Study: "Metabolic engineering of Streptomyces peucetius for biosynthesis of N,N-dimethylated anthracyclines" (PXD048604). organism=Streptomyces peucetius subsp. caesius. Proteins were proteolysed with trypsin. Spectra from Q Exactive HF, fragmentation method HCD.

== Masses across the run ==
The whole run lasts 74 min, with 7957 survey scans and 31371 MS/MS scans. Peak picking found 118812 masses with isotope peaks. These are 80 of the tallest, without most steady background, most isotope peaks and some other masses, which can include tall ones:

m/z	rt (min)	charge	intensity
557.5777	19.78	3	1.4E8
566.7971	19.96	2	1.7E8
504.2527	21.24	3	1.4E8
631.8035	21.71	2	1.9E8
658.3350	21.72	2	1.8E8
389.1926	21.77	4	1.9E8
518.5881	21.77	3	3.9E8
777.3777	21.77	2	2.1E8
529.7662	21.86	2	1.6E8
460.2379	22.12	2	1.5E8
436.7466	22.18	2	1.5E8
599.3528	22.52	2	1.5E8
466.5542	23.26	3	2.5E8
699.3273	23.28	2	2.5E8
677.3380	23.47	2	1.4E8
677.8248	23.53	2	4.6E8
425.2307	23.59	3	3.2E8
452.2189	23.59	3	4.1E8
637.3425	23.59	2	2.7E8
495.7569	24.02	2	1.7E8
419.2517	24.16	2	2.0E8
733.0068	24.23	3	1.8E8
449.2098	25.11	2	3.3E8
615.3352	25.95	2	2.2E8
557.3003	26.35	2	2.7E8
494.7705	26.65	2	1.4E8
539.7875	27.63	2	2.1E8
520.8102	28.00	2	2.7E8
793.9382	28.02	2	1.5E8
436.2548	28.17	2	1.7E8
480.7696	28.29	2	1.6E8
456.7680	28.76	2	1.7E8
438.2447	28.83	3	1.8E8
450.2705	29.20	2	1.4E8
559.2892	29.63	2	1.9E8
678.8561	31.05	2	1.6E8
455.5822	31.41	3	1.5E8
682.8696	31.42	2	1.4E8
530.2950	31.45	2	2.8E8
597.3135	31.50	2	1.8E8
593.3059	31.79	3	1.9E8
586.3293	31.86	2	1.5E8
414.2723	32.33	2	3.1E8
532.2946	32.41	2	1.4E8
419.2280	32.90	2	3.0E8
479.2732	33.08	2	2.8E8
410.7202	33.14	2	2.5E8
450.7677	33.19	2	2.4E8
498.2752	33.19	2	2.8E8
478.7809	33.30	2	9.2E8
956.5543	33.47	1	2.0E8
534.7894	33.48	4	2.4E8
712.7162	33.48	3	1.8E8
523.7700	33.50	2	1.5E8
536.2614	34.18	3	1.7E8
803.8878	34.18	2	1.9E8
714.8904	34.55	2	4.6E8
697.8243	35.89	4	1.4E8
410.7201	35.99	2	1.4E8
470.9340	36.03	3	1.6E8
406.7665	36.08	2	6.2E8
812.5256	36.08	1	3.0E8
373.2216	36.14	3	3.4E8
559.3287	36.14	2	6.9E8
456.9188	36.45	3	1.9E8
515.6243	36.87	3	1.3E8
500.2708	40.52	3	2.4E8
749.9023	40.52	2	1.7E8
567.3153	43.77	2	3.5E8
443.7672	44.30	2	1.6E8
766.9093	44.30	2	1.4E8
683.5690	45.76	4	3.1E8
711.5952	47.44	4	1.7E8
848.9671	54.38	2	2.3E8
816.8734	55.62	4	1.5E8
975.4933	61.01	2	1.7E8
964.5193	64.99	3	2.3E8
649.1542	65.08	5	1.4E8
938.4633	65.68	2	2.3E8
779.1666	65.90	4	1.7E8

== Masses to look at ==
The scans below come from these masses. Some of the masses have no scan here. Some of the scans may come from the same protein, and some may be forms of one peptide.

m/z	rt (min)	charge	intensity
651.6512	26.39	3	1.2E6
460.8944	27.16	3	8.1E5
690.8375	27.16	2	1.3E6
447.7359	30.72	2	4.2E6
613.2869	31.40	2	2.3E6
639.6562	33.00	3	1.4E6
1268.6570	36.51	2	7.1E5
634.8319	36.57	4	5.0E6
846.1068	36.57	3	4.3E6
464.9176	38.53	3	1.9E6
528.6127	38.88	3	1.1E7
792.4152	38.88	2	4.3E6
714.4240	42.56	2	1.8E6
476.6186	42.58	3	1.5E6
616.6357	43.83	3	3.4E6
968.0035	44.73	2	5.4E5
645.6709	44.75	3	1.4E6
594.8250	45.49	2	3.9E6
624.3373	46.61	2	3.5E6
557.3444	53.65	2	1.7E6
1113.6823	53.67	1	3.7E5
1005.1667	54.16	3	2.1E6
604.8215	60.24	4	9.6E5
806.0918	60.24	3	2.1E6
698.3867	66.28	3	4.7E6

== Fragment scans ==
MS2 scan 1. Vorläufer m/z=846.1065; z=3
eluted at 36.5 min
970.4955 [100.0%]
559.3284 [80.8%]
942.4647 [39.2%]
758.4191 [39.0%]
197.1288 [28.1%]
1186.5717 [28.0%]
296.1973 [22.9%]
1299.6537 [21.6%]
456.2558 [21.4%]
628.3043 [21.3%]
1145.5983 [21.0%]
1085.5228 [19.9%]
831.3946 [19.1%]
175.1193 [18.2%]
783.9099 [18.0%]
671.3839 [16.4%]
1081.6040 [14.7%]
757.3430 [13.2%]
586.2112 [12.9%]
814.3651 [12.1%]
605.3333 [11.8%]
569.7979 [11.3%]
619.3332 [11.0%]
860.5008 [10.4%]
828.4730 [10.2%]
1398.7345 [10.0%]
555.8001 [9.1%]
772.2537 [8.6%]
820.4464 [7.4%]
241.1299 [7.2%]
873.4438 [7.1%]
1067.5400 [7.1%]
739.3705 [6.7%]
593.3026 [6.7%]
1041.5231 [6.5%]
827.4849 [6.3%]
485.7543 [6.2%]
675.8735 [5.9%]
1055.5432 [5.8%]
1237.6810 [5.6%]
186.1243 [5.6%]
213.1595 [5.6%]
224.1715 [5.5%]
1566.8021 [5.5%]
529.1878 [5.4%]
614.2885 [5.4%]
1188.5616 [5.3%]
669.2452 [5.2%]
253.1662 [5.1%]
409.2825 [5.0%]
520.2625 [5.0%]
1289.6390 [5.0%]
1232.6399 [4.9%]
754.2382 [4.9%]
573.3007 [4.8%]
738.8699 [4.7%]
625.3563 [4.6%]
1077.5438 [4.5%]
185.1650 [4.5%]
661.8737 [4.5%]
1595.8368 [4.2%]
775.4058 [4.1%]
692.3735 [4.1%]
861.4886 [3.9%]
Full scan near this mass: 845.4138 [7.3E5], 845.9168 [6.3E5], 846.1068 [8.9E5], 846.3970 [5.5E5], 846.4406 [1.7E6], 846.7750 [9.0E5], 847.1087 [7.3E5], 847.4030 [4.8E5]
Peak identities:
  970.4955 y10+
  942.4647 b9+
  758.4191 y8+
  197.1288 PV internal
  1186.5717 y12+
  296.1973 PVV internal
  1299.6537 y13+
  456.2558 b4+
  628.3043 b6+
  1085.5228 y11+
  175.1193 y1+
  783.9099 b15++
  671.3839 y7+
  757.3430 b7+
  814.3651 b8+
  569.7979 b11++
  619.3332 b12++
  1398.7345 y14+
  873.4438 y9+
  485.7543 y10++
  675.8735 b13++
  186.1243 GK internal
  213.1595 VL internal
  1566.8021 b15+
  253.1662 b2-NH3+
  409.2825 PVVL internal
  520.2625 b10++
  625.3563 PVVLTD internal
  185.1650 VL-CO internal
Peptide call: LREGGDEGKPVVLTDPDSPAGSALR [secure]

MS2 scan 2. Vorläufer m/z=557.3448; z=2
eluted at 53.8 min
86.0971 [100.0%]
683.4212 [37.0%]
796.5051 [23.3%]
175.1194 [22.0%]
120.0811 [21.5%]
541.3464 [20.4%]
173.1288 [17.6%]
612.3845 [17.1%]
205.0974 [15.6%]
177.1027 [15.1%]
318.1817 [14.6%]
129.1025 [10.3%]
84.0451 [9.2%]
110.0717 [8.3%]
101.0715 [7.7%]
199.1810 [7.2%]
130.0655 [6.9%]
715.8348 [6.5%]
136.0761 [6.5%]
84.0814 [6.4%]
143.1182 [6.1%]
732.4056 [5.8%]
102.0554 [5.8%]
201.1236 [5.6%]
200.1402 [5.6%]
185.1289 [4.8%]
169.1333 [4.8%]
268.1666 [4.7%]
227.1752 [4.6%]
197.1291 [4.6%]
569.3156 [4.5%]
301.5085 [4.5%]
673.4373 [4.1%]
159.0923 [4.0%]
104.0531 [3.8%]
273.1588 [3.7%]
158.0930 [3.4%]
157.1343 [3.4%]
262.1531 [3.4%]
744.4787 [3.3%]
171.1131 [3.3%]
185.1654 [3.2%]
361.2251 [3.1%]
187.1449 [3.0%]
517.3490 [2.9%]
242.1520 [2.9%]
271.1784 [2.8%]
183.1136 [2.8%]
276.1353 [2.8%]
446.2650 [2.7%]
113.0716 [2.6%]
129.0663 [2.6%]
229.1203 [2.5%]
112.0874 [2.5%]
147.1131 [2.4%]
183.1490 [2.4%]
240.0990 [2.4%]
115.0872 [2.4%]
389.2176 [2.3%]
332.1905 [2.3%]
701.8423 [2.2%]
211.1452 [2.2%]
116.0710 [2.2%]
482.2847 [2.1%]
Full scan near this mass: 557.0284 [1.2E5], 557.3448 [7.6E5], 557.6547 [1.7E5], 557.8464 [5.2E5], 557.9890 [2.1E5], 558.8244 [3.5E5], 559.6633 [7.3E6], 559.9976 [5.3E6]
Peak identities:
  86.0971 imm L/I
  683.4212 y7+
  796.5051 y8+
  175.1194 y1+
  120.0811 imm F
  541.3464 y5+
  612.3845 y6+
  205.0974 b2+
  177.1027 a2+
  318.1817 b3+
  199.1810 IL-CO internal
  143.1182 VA-CO internal
  185.1289 LA internal
  169.1333 PV-CO internal
  268.1666 APV internal
  227.1752 IL internal
  197.1291 PV internal
  158.0930 y1-NH3+
  157.1343 LA-CO internal
  171.1131 VA internal
  271.1784 y5++
  112.0874 imm R-NH3
Peptide call: GFILAAPVAVR [secure]

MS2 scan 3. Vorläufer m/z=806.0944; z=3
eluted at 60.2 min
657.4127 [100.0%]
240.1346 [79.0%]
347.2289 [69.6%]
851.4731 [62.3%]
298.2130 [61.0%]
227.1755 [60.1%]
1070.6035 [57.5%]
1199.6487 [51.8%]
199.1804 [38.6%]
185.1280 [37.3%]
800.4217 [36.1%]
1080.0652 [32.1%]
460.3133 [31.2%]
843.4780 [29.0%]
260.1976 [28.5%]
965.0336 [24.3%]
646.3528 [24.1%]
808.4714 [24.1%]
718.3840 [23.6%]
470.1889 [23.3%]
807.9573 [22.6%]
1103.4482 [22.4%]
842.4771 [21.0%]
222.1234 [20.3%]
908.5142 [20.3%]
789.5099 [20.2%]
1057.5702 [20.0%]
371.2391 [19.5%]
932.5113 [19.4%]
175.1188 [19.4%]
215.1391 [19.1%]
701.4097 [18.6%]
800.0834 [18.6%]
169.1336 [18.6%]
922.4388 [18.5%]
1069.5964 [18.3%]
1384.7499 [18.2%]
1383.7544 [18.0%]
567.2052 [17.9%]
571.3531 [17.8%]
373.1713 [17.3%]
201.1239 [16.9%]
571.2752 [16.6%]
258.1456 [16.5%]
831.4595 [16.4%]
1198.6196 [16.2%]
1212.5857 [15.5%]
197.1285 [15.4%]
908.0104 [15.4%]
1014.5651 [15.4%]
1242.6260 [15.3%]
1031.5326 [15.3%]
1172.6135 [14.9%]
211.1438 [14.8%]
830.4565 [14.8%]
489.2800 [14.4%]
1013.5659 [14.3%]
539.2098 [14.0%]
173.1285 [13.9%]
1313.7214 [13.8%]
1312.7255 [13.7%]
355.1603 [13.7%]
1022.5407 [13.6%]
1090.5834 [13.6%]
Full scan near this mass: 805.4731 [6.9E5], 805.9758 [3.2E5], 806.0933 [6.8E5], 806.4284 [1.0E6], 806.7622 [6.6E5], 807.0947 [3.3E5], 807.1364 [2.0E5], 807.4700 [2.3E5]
Peak identities:
  657.4127 y12++
  240.1346 b2-H2O+
  347.2289 y3+
  851.4731 y16++
  298.2130 AII internal
  227.1755 II internal
  199.1804 II-CO internal
  185.1280 AI internal
  800.4217 precursor-NH3+++
  1080.0652 y20++
  460.3133 y4+
  260.1976 y2+
  965.0336 y18++
  470.1889 b4-H2O+
  807.9573 y15++
  1103.4482 b10+
  842.4771 y16-H2O++
  908.5142 y17++ isotope
  215.1391 LT internal
  800.0834 precursor-H2O+++
  922.4388 b17++
  373.1713 b3+
  201.1239 LS internal
  258.1456 b2+
  197.1285 LT-H2O internal
  908.0104 y17++
  173.1285 LS-CO internal
  355.1603 b3-H2O+
  1022.5407 y19++
Peptide call: EKDDNLSGEDIREGLTAIISIK [secure]

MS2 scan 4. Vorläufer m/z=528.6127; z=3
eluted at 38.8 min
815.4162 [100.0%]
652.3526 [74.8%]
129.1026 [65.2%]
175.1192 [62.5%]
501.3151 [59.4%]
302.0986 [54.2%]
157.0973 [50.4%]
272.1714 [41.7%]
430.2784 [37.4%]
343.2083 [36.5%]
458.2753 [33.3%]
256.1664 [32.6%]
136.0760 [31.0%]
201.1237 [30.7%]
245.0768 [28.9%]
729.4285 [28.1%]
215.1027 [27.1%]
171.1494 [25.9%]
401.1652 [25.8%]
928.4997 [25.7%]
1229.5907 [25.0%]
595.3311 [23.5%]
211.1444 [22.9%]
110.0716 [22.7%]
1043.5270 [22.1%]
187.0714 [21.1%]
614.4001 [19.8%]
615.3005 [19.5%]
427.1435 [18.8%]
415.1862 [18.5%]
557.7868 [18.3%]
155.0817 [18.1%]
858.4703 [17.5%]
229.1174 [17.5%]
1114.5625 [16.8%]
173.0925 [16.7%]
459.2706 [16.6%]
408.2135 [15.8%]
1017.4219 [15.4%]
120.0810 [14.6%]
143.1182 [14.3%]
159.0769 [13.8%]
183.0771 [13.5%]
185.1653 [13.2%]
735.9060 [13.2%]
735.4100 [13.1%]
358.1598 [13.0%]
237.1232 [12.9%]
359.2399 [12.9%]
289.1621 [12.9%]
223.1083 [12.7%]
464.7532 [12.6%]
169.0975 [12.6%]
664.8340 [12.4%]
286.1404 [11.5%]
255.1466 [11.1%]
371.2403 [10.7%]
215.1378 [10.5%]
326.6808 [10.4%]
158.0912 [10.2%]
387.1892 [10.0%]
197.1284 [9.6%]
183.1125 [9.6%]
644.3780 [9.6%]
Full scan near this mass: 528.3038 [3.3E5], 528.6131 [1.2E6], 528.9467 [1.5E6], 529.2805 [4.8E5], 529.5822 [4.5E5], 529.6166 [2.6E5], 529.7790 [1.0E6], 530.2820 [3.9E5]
Peak identities:
  815.4162 y7+
  652.3526 y6+
  129.1026 a2+
  175.1192 y1+
  302.0986 DAD internal
  157.0973 b2+
  272.1714 y2+
  458.2753 y4+
  256.1664 b3+
  136.0760 imm Y
  201.1237 DI-CO internal
  215.1027 VD internal
  401.1652 VDAD internal
  928.4997 y8+
  1229.5907 y11+
  595.3311 y5+
  110.0716 imm H
  1043.5270 y9+
  187.0714 DA internal
  615.3005 y11++
  557.7868 y10++
  229.1174 DI internal
  1114.5625 y10+
  408.2135 y7++
  159.0769 DA-CO internal
  289.1621 y5-H2O++
  464.7532 y8++
  664.8340 y12++
  286.1404 VDA internal
  255.1466 y2-NH3+
  371.2403 y3+
  326.6808 y6++
  158.0912 y1-NH3+
  197.1284 VP internal
Peptide call: VGVVDADIYGHSVPR [secure]

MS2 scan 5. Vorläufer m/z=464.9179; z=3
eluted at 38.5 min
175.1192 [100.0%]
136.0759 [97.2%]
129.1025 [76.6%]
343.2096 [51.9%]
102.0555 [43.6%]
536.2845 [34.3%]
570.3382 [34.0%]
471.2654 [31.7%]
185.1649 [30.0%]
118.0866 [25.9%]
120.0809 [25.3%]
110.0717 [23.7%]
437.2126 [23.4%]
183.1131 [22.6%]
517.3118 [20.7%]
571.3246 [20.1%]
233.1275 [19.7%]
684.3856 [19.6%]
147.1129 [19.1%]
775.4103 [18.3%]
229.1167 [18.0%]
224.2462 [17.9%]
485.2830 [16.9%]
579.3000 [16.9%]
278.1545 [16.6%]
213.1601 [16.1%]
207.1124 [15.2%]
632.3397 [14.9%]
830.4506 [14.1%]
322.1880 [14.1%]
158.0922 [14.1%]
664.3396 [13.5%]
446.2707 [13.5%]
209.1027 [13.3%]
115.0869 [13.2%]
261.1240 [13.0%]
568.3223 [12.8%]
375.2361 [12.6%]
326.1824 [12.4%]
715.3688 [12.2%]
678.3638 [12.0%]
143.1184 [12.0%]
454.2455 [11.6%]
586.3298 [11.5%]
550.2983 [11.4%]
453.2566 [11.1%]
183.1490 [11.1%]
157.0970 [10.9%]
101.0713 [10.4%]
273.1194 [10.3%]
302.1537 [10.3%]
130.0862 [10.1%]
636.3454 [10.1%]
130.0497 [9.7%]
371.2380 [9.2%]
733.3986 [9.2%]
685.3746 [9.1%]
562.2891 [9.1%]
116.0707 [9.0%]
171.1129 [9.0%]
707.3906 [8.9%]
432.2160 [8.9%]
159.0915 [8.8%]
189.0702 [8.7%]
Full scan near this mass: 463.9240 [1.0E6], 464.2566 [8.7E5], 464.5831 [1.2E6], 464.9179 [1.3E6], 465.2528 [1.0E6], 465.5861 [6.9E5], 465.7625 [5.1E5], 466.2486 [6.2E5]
Peak identities:
  129.1025 y1-H2O+
  102.0555 imm E
  147.1129 y1+
  485.2830 b4+
  579.3000 y5+
  278.1545 y2+
  261.1240 y2-NH3+
  568.3223 b5-H2O+
  715.3688 b6+
  678.3638 y6+
  586.3298 b5+
  130.0862 y1-NH3+
  371.2380 b3+
  562.2891 y10++
Peptide call: RLTNTEVGMLMK [probable]

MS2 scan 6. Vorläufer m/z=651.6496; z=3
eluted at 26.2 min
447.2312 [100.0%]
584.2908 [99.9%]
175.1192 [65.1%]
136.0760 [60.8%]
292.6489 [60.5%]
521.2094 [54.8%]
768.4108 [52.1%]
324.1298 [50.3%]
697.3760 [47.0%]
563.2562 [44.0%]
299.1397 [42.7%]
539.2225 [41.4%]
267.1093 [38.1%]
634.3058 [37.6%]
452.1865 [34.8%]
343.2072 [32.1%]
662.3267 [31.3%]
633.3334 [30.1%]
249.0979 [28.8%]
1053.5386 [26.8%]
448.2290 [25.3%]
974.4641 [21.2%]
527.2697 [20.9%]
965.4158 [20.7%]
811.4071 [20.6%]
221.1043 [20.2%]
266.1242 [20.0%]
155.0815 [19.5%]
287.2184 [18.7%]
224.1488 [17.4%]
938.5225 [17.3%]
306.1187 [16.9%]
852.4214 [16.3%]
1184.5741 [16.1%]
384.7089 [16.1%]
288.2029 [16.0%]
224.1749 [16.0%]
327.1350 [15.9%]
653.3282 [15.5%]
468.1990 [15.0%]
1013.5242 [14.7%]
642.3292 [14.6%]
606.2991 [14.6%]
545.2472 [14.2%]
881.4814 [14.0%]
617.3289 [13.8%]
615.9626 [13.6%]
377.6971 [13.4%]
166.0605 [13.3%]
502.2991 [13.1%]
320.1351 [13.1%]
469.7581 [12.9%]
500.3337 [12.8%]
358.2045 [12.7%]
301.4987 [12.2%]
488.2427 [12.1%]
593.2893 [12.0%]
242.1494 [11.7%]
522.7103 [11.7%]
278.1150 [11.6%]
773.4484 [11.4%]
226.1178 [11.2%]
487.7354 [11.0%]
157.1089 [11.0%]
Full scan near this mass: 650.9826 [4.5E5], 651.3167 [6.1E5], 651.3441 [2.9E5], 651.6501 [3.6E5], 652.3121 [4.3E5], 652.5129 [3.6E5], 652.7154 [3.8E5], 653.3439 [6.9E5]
Peak identities: no ion series assigned
Peptide call: unknown

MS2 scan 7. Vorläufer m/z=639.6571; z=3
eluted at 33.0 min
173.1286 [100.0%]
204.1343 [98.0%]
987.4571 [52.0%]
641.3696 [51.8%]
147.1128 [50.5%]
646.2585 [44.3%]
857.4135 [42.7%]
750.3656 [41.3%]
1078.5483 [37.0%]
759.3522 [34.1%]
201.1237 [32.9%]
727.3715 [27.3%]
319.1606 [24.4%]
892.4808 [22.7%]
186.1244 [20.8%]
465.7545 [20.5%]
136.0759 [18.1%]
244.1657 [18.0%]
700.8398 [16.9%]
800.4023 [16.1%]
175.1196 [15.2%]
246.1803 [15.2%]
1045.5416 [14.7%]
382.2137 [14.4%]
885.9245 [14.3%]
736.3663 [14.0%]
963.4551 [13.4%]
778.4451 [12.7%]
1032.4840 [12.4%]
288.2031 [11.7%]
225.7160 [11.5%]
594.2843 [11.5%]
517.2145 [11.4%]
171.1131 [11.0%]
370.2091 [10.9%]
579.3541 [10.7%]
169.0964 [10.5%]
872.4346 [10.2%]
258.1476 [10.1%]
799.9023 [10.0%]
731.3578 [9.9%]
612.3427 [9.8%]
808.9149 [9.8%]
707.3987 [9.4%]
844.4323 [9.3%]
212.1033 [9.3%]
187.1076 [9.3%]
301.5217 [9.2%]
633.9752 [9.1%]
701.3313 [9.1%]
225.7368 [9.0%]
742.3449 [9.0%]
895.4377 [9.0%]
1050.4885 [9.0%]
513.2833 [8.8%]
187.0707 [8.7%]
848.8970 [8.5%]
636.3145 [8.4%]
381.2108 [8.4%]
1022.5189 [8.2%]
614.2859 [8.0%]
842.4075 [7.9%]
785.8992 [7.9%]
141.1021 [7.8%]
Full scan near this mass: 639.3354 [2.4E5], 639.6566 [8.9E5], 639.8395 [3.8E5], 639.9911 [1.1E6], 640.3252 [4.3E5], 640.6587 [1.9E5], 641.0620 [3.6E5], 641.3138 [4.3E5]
Peak identities:
  204.1343 y2+
  987.4571 b8+
  147.1128 y1+
  646.2585 b5+
  857.4135 b15++
  750.3656 b13++
  759.3522 b6+
  319.1606 y3+
  186.1244 y2-H2O+
  465.7545 y9++
  800.4023 b14++ isotope
  885.9245 b16++
  517.2145 b4+
  872.4346 b7+
  799.9023 b14++
  844.4323 a7+
  187.1076 y2-NH3+
  633.9752 precursor-NH3+++
  187.0707 DA internal
  848.8970 b15-NH3++
  636.3145 b11++
Peptide call: RAC[+57.0215]EELIDAGRVEVN[+0.9840]GK [secure]

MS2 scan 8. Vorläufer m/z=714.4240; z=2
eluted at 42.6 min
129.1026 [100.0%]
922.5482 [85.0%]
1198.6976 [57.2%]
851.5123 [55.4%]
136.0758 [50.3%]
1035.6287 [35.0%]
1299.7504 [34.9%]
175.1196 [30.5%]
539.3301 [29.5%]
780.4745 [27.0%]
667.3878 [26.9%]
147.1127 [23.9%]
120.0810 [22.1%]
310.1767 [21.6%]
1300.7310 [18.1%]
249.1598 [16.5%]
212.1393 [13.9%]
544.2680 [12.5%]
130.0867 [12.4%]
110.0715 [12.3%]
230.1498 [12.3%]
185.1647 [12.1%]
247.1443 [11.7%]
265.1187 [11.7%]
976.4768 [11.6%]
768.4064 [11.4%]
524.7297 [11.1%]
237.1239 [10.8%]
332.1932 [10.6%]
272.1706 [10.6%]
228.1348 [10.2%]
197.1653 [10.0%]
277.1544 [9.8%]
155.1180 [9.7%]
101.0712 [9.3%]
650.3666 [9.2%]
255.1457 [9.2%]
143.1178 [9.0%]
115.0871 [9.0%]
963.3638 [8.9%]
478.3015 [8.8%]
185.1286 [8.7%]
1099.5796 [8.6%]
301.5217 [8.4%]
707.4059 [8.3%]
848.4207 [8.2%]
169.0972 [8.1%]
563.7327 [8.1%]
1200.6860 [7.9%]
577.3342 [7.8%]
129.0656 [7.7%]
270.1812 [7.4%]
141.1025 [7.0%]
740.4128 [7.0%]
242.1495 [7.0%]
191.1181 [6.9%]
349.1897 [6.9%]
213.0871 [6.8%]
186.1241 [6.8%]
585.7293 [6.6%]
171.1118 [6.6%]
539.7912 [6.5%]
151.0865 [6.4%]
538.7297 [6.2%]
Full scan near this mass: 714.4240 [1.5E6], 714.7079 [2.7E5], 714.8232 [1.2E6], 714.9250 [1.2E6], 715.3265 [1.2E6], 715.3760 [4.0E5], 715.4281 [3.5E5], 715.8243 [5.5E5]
Peak identities:
  922.5482 y9+
  1198.6976 y11+
  851.5123 y8+
  136.0758 imm Y
  1035.6287 y10+
  1299.7504 y12+
  175.1196 y1+
  539.3301 y5+
  780.4745 y7+
  667.3878 y6+
  249.1598 YL-CO internal
  212.1393 b2-H2O+
  230.1498 b2+
  265.1187 TY internal
  237.1239 TY-CO internal
  272.1706 y2+
  277.1544 YL internal
  101.0712 imm Q
  650.3666 y12++
  255.1457 y2-NH3+
  185.1286 LA internal
  577.3342 b5+
  242.1495 IQ internal
Peptide call: KTYLAAIQGPLPR [secure]

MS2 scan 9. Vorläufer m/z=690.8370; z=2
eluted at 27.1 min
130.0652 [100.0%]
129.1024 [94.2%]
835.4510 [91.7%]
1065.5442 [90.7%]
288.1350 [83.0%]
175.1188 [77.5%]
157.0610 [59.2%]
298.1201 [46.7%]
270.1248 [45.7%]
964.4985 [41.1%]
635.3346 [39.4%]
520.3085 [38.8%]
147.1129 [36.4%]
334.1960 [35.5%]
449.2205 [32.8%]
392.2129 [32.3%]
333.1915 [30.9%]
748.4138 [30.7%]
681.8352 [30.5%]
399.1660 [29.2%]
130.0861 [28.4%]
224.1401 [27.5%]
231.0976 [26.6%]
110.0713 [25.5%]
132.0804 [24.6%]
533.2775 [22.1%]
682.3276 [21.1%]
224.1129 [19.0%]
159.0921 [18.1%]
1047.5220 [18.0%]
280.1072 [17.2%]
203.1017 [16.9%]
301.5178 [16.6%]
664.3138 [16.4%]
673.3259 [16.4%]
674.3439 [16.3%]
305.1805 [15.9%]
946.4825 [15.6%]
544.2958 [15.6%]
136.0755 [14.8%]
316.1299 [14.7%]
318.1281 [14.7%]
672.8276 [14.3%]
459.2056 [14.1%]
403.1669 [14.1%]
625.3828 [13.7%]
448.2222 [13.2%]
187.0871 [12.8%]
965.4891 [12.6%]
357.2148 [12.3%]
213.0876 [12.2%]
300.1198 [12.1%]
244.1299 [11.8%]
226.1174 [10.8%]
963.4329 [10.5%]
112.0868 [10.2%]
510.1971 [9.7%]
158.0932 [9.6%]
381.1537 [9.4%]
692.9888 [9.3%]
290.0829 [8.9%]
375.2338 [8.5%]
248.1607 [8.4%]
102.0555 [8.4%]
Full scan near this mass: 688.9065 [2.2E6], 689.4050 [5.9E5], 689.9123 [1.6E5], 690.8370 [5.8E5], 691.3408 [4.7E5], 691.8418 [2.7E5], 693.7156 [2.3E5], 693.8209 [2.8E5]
Peak identities:
  129.1024 y1-H2O+
  835.4510 y8+
  1065.5442 y10+
  288.1350 a2+
  298.1201 b2-H2O+
  964.4985 y9+
  635.3346 y6+
  520.3085 y5+
  147.1129 y1+
  392.2129 y4+
  748.4138 y7+
  681.8352 precursor-H2O++
  399.1660 b3-H2O+
  130.0861 y1-NH3+
  231.0976 TE internal
  533.2775 y10++
  682.3276 precursor-NH3++
  159.0921 imm W
  1047.5220 y10-H2O+
  203.1017 TE-CO internal
  305.1805 y3+
  946.4825 y9-H2O+
  316.1299 b2+
  318.1281 TES internal
  357.2148 LDK internal
  213.0876 TE-H2O internal
  300.1198 TES-H2O internal
  244.1299 DK internal
  248.1607 y2+
  102.0555 a1+
Peptide call: EWTESLDKSGTK [secure]

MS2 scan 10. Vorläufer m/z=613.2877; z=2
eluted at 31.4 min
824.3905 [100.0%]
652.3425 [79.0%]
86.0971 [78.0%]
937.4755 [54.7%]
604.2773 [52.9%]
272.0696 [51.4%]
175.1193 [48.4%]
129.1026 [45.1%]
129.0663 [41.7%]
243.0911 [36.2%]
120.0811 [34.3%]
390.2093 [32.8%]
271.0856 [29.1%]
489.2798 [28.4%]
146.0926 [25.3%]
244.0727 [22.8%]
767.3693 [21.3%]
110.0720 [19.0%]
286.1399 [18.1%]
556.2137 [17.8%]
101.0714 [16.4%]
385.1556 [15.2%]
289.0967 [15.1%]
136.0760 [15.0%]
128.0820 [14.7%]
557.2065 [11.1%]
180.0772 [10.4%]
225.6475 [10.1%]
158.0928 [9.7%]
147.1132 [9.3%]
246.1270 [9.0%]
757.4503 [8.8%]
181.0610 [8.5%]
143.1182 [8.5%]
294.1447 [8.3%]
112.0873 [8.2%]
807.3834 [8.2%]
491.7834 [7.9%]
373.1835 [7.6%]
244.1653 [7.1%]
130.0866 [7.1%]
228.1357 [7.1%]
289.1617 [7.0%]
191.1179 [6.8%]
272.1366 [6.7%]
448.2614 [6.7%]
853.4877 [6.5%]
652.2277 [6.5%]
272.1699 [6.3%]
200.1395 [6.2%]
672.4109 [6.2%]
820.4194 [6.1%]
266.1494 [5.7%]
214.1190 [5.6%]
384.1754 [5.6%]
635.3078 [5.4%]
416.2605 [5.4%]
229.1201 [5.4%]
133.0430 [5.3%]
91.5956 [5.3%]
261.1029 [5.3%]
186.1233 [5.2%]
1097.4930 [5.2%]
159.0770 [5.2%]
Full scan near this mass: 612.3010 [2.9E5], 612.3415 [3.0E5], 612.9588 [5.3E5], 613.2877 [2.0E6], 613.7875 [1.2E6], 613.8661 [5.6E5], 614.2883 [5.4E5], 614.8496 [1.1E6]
Peak identities:
  824.3905 y7+
  652.3425 y5+
  86.0971 imm L/I
  937.4755 y8+
  604.2773 precursor-H2O++
  272.0696 b2-NH3+
  175.1193 y1+
  390.2093 y3+
  271.0856 b2-H2O+
  489.2798 y4+
  767.3693 y6+
  286.1399 LGD internal
  556.2137 b5-H2O+
  101.0714 a1+
  385.1556 b3-NH3+
  289.0967 b2+
  136.0760 imm Y
  557.2065 b5-NH3+
  158.0928 y1-NH3+
  112.0873 imm R-NH3
  373.1835 y3-NH3+
  289.1617 y2+
  272.1366 y2-NH3+
  133.0430 imm C(cam)
  261.1029 a2+
Peptide call: QC[+57.0215]LGDYVTNR [secure]

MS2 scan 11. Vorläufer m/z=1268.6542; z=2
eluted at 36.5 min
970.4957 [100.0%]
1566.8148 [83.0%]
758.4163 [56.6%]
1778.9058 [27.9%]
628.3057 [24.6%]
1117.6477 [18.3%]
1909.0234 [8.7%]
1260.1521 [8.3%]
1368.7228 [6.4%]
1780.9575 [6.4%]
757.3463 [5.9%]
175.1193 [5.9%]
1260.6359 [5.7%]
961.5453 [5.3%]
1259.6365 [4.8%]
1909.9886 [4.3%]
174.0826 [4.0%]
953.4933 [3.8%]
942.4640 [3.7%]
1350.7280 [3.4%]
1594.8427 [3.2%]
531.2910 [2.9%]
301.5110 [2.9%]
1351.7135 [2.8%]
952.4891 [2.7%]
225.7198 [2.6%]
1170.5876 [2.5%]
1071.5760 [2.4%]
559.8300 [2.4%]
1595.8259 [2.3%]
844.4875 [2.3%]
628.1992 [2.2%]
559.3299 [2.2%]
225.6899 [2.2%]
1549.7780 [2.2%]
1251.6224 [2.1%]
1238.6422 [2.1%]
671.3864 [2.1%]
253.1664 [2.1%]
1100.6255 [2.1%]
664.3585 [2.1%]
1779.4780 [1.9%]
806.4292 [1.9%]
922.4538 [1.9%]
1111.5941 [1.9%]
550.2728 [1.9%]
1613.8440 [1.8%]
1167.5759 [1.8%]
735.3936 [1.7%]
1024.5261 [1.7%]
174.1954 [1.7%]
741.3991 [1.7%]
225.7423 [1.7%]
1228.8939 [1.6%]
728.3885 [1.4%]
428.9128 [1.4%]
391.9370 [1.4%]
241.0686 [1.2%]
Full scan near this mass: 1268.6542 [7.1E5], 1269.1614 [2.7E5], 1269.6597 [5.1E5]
The same neutral mass as scan 1, in a different charge state and at about the same time. Recurring here: scan 1's b6+, b7+, b9+, b15+, y1+, y7+, y8+ and y10+.
Peak identities:
  970.4957 y10+
  1566.8148 b15+
  758.4163 y8+
  1778.9058 b17+
  628.3057 b6+
  1260.1521 precursor-NH3++
  757.3463 b7+
  175.1193 y1+
  942.4640 b9+
  1350.7280 b13+
  1594.8427 y16+
  952.4891 y10-H2O+
  1549.7780 b15-NH3+
  671.3864 y7+
  253.1664 b2-NH3+
Peptide call: LREGGDEGKPVVLTDPDSPAGSALR [probable]

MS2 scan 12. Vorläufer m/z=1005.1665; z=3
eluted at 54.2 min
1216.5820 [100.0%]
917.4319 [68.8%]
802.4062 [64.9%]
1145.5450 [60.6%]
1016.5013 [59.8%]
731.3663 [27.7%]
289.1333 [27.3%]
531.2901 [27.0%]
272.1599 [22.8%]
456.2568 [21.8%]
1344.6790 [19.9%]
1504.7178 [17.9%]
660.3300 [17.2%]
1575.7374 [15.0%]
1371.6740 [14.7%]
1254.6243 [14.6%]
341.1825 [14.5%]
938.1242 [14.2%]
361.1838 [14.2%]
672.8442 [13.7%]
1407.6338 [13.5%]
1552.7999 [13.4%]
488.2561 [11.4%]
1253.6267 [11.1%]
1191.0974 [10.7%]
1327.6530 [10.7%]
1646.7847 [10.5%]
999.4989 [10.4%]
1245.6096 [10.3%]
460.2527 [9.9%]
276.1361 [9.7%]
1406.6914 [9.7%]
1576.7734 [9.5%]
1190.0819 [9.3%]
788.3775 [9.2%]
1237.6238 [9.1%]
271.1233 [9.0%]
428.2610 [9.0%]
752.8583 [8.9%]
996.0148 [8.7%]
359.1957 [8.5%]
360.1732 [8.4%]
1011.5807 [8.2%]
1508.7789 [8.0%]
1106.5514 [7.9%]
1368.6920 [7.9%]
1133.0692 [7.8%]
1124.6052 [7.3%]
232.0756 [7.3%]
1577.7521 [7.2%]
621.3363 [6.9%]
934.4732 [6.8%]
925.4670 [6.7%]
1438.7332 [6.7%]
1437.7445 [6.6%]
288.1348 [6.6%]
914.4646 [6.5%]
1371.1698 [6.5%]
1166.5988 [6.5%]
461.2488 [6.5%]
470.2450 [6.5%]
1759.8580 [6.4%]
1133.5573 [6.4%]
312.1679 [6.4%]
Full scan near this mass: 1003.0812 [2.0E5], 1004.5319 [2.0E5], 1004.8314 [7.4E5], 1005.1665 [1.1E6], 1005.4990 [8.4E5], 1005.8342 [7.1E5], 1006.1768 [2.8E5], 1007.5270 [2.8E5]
Peak identities:
  1216.5820 y12+
  917.4319 y9+
  802.4062 y8+
  1145.5450 y11+
  1016.5013 y10+
  731.3663 y7+
  289.1333 C[+57.0215]K internal
  531.2901 y5+
  272.1599 b3+
  1344.6790 y13+
  1504.7178 y14+
  660.3300 y6+
  1575.7374 y15+
  1371.6740 y25++ isotope
  1254.6243 b11+ isotope
  341.1825 b4-H2O+
  938.1242 y26+++
  361.1838 y3+
  672.8442 y13++
  488.2561 b5-H2O+
  1253.6267 b11+
  1327.6530 y24++
  1646.7847 y16+
  1245.6096 y23-NH3++
  460.2527 y4+
  276.1361 FQ internal
  1406.6914 y26++
  1190.0819 y22++
  788.3775 y15++
  752.8583 y14++
  359.1957 b4+
  360.1732 AC[+57.0215]K internal
  1508.7789 b14+
  1133.0692 y21++
  232.0756 AC[+57.0215] internal
  934.4732 b17++
  925.4670 b17-H2O++
  1437.7445 b13+
  1371.1698 y25++
  1759.8580 y17+
Peptide call: TVASFQNTKFELAAC[+57.0215]KAEVDAAEAVADR as its M+1 isotope [secure]

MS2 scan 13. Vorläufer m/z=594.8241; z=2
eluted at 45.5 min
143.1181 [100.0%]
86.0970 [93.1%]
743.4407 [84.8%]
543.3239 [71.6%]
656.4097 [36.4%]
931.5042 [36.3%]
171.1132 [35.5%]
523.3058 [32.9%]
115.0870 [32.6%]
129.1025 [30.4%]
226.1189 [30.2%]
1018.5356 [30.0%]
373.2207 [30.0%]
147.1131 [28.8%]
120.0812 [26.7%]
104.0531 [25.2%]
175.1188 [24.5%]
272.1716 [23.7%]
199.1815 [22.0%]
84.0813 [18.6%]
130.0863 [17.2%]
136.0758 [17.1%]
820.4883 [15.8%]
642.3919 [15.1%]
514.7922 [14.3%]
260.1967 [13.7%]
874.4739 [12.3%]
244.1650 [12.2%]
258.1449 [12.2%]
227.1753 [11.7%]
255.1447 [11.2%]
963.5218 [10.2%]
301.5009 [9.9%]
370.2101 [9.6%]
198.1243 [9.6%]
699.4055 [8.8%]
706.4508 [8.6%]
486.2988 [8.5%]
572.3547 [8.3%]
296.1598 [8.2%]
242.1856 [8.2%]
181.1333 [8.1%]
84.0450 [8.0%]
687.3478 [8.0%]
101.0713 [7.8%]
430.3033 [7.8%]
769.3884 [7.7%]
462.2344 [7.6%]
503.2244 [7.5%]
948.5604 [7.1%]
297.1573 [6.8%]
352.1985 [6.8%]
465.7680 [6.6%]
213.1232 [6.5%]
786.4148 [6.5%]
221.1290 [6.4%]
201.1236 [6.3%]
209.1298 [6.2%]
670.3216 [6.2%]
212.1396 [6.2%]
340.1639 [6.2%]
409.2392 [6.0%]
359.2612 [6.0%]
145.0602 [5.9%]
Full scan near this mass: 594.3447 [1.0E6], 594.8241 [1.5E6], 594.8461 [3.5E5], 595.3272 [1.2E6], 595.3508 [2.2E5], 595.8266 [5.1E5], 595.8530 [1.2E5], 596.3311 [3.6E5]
Peak identities:
  143.1181 a2+
  86.0970 imm L/I
  743.4407 y7+
  543.3239 y5+
  656.4097 y6+
  931.5042 y9+
  171.1132 b2+
  1018.5356 y10+
  373.2207 y3+
  104.0531 imm M
  175.1188 y1+
  272.1716 y2+
  874.4739 y8+
  258.1449 b3+
  255.1447 y2-NH3+
  486.2988 y4+
  297.1573 b4-H2O+
  201.1236 LS internal
  145.0602 SG internal
Peptide call: GLSGMSLGITPR [secure]

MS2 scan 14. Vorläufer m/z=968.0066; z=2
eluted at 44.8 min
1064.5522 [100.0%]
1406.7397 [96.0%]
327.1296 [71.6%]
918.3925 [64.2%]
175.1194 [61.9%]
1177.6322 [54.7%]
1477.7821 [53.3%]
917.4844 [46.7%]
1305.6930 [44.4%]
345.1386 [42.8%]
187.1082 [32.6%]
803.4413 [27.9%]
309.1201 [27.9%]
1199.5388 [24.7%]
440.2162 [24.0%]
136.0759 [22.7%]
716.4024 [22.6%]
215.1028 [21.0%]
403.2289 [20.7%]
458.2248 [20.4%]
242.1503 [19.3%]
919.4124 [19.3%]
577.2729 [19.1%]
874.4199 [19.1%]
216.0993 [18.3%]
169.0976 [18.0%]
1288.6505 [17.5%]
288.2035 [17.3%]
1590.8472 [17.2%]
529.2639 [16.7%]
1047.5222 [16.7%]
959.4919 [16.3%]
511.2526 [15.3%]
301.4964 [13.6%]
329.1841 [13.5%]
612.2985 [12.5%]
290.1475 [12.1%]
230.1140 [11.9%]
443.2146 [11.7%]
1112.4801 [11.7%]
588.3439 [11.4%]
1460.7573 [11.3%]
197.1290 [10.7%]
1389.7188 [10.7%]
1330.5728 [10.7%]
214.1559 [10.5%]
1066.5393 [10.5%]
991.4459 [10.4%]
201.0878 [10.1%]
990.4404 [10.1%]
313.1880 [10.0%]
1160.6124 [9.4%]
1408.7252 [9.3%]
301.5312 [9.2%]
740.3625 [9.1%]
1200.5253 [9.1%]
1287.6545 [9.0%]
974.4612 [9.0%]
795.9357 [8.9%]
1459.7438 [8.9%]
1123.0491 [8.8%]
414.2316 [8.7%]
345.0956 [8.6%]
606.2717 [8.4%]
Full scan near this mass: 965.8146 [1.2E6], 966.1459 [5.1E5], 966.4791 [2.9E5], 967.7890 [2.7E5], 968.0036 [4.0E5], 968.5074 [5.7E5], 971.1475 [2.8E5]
Peak identities:
  1064.5522 y10+
  1406.7397 y13+
  327.1296 b3-H2O+
  175.1194 y1+
  1177.6322 y11+
  1477.7821 y14+
  917.4844 y9+
  1305.6930 y12+
  345.1386 b3+
  803.4413 y8+
  440.2162 b4-H2O+
  716.4024 y7+
  403.2289 y3+
  458.2248 b4+
  242.1503 QL internal
  216.0993 SQ internal
  1288.6505 y12-NH3+
  1590.8472 y15+
  529.2639 b5+
  1047.5222 y10-NH3+
  959.4919 precursor-NH3++
  511.2526 b5-H2O+
  329.1841 SQL internal
  612.2985 b6-H2O+
  290.1475 y2+
  230.1140 TQ internal
  588.3439 y5+
  1460.7573 y14-NH3+
  1389.7188 y13-NH3+
  214.1559 QL-CO internal
  313.1880 QLA internal
  1160.6124 y11-NH3+
  740.3625 b7-H2O+
  795.9357 y15++
  1459.7438 y14-H2O+
Peptide call: ESQLATQLFNSGAGKIDR [secure]

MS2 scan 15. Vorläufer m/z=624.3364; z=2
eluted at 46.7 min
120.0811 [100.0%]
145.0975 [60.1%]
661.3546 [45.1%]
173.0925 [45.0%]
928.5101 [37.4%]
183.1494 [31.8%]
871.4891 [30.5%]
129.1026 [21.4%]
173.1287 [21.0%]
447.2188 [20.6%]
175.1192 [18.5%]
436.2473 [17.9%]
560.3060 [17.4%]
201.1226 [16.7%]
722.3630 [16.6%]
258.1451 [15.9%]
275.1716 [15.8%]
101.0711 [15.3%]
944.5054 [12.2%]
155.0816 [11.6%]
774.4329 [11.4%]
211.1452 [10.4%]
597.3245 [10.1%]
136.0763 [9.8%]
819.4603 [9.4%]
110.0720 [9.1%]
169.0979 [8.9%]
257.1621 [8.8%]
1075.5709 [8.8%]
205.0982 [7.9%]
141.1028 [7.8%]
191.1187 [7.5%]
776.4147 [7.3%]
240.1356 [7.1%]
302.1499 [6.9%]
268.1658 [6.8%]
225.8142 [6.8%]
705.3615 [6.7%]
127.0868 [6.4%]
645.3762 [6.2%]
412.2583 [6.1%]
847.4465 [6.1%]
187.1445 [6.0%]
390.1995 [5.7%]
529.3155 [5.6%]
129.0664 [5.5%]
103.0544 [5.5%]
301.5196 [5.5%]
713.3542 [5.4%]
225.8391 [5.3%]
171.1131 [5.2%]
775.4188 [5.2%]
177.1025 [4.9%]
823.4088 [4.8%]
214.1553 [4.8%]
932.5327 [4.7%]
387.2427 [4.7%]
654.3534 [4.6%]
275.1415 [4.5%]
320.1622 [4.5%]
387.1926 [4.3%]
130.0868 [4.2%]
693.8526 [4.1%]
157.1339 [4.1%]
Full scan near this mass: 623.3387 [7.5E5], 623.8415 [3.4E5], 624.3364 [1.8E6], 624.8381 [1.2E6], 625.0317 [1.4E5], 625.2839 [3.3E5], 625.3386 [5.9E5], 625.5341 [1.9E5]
Peak identities:
  120.0811 imm F
  145.0975 a2+
  661.3546 y6+
  173.0925 b2+
  928.5101 y9+
  183.1494 PI-CO internal
  871.4891 y8+
  129.1026 y1-H2O+
  447.2188 y4+
  436.2473 y8++
  560.3060 y5+
  258.1451 y2-NH3+
  275.1716 y2+
  101.0711 imm Q
  155.0816 b2-H2O+
  774.4329 y7+
  211.1452 PI internal
  597.3245 PITLGD internal
  257.1621 y2-H2O+
  1075.5709 y10+
  205.0982 FG internal
  302.1499 b3-H2O+
  268.1658 GPI internal
  390.1995 y3+
  171.1131 LG internal
  177.1025 FG-CO internal
  320.1622 b3+
  130.0868 y1-NH3+
Peptide call: TAFGPITLGDQK [secure]

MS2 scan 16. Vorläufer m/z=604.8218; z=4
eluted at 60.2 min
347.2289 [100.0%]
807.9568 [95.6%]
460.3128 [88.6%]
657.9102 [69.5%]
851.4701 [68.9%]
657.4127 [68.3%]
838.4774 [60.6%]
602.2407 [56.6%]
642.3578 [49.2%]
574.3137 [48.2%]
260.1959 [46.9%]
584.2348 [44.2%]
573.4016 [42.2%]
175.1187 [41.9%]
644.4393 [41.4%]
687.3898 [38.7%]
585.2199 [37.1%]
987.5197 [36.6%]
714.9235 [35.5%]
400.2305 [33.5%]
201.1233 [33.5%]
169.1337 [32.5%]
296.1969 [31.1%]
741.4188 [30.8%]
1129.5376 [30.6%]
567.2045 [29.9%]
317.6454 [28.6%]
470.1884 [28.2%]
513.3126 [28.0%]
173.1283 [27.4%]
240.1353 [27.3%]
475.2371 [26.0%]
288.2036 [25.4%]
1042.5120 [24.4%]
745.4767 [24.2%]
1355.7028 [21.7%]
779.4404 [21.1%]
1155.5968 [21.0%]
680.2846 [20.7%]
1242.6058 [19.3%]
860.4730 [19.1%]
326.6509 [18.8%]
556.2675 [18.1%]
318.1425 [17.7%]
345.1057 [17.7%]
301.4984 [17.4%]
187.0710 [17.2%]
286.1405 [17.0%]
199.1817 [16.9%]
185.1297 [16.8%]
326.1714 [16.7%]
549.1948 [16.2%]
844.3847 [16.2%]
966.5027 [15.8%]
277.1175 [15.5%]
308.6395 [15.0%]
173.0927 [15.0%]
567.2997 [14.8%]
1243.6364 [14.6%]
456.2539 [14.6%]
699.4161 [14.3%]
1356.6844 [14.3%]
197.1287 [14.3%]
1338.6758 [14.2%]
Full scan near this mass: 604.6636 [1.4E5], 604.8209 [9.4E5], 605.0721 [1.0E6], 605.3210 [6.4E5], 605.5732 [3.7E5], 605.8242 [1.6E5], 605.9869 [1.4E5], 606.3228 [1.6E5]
The same neutral mass as scan 3, at another charge and at about the same time. The peaks in common include that scan's y2+, y3+, y4+, y12++, y15++ and y16++.
Peak identities:
  347.2289 y3+
  807.9568 y15++
  460.3128 y4+
  657.9102 y12++ isotope
  851.4701 y16++
  657.4127 y12++
  602.2407 b5+
  260.1959 y2+
  584.2348 b5-H2O+
  573.4016 y5+
  644.4393 y6+
  585.2199 b5-NH3+
  714.9235 y13++
  201.1233 LS internal
  470.1884 b4-H2O+
  173.1283 LS-CO internal
  240.1353 b2-H2O+
  745.4767 y7+
  779.4404 y14++
  345.1057 DDN internal
  187.0710 GE internal
  185.1297 AI internal
  173.0927 TA internal
  456.2539 IREG internal
Peptide call: EKDDNLSGEDIREGLTAIISIK [secure]

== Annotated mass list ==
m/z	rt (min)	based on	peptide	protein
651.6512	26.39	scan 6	unassigned	-
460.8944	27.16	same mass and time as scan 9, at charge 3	EWTESLDKSGTK	-
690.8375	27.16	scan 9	EWTESLDKSGTK	-
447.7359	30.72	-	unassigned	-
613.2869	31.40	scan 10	QC[+57.0215]LGDYVTNR	Pseudouridine synthase (A0ABY6I3M3)
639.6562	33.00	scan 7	RAC[+57.0215]EELIDAGRVEVN[+0.9840]GK	Pseudouridine synthase (A0ABY6I3M3)
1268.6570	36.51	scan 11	LREGGDEGKPVVLTDPDSPAGSALR	Iron-sulfur cluster carrier protein (A0ABY6IE63)
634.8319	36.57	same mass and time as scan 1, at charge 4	LREGGDEGKPVVLTDPDSPAGSALR	Iron-sulfur cluster carrier protein (A0ABY6IE63)
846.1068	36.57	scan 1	LREGGDEGKPVVLTDPDSPAGSALR	Iron-sulfur cluster carrier protein (A0ABY6IE63)
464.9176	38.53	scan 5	RLTNTEVGMLMK	Pseudouridine synthase (A0ABY6I3M3)
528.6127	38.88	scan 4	VGVVDADIYGHSVPR	Iron-sulfur cluster carrier protein (A0ABY6IE63)
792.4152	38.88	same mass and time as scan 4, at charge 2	VGVVDADIYGHSVPR	Iron-sulfur cluster carrier protein (A0ABY6IE63)
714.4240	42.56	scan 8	KTYLAAIQGPLPR	Pseudouridine synthase (A0ABY6I3M3)
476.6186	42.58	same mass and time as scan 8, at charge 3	KTYLAAIQGPLPR	Pseudouridine synthase (A0ABY6I3M3)
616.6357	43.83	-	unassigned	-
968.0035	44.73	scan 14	ESQLATQLFNSGAGKIDR	-
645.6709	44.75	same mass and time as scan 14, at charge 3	ESQLATQLFNSGAGKIDR	-
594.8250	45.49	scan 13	GLSGMSLGITPR	Iron-sulfur cluster carrier protein (A0ABY6IE63)
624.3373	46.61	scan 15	TAFGPITLGDQK	Pseudouridine synthase (A0ABY6I3M3)
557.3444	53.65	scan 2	GFILAAPVAVR	apt
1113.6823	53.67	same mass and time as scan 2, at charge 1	GFILAAPVAVR	apt
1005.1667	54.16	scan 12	TVASFQNTKFELAAC[+57.0215]KAEVDAAEAVADR as its M+1 isotope	-
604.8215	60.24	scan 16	EKDDNLSGEDIREGLTAIISIK	-
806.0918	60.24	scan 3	EKDDNLSGEDIREGLTAIISIK	-
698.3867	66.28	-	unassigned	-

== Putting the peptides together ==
- Scans 1, 4, 11 and 13: 3 peptides of Iron-sulfur cluster carrier protein (OGH68_24060, A0ABY6IE63). These scans cover residues 143-157, 327-351 and 363-374 of its 377 residues.
- Scans 5, 7, 8, 10 and 15: 5 peptides of Pseudouridine synthase (OGH68_07635, A0ABY6I3M3). These scans cover residues 147-163, 213-222, 261-273, 336-347 and 353-364 of its 368 residues.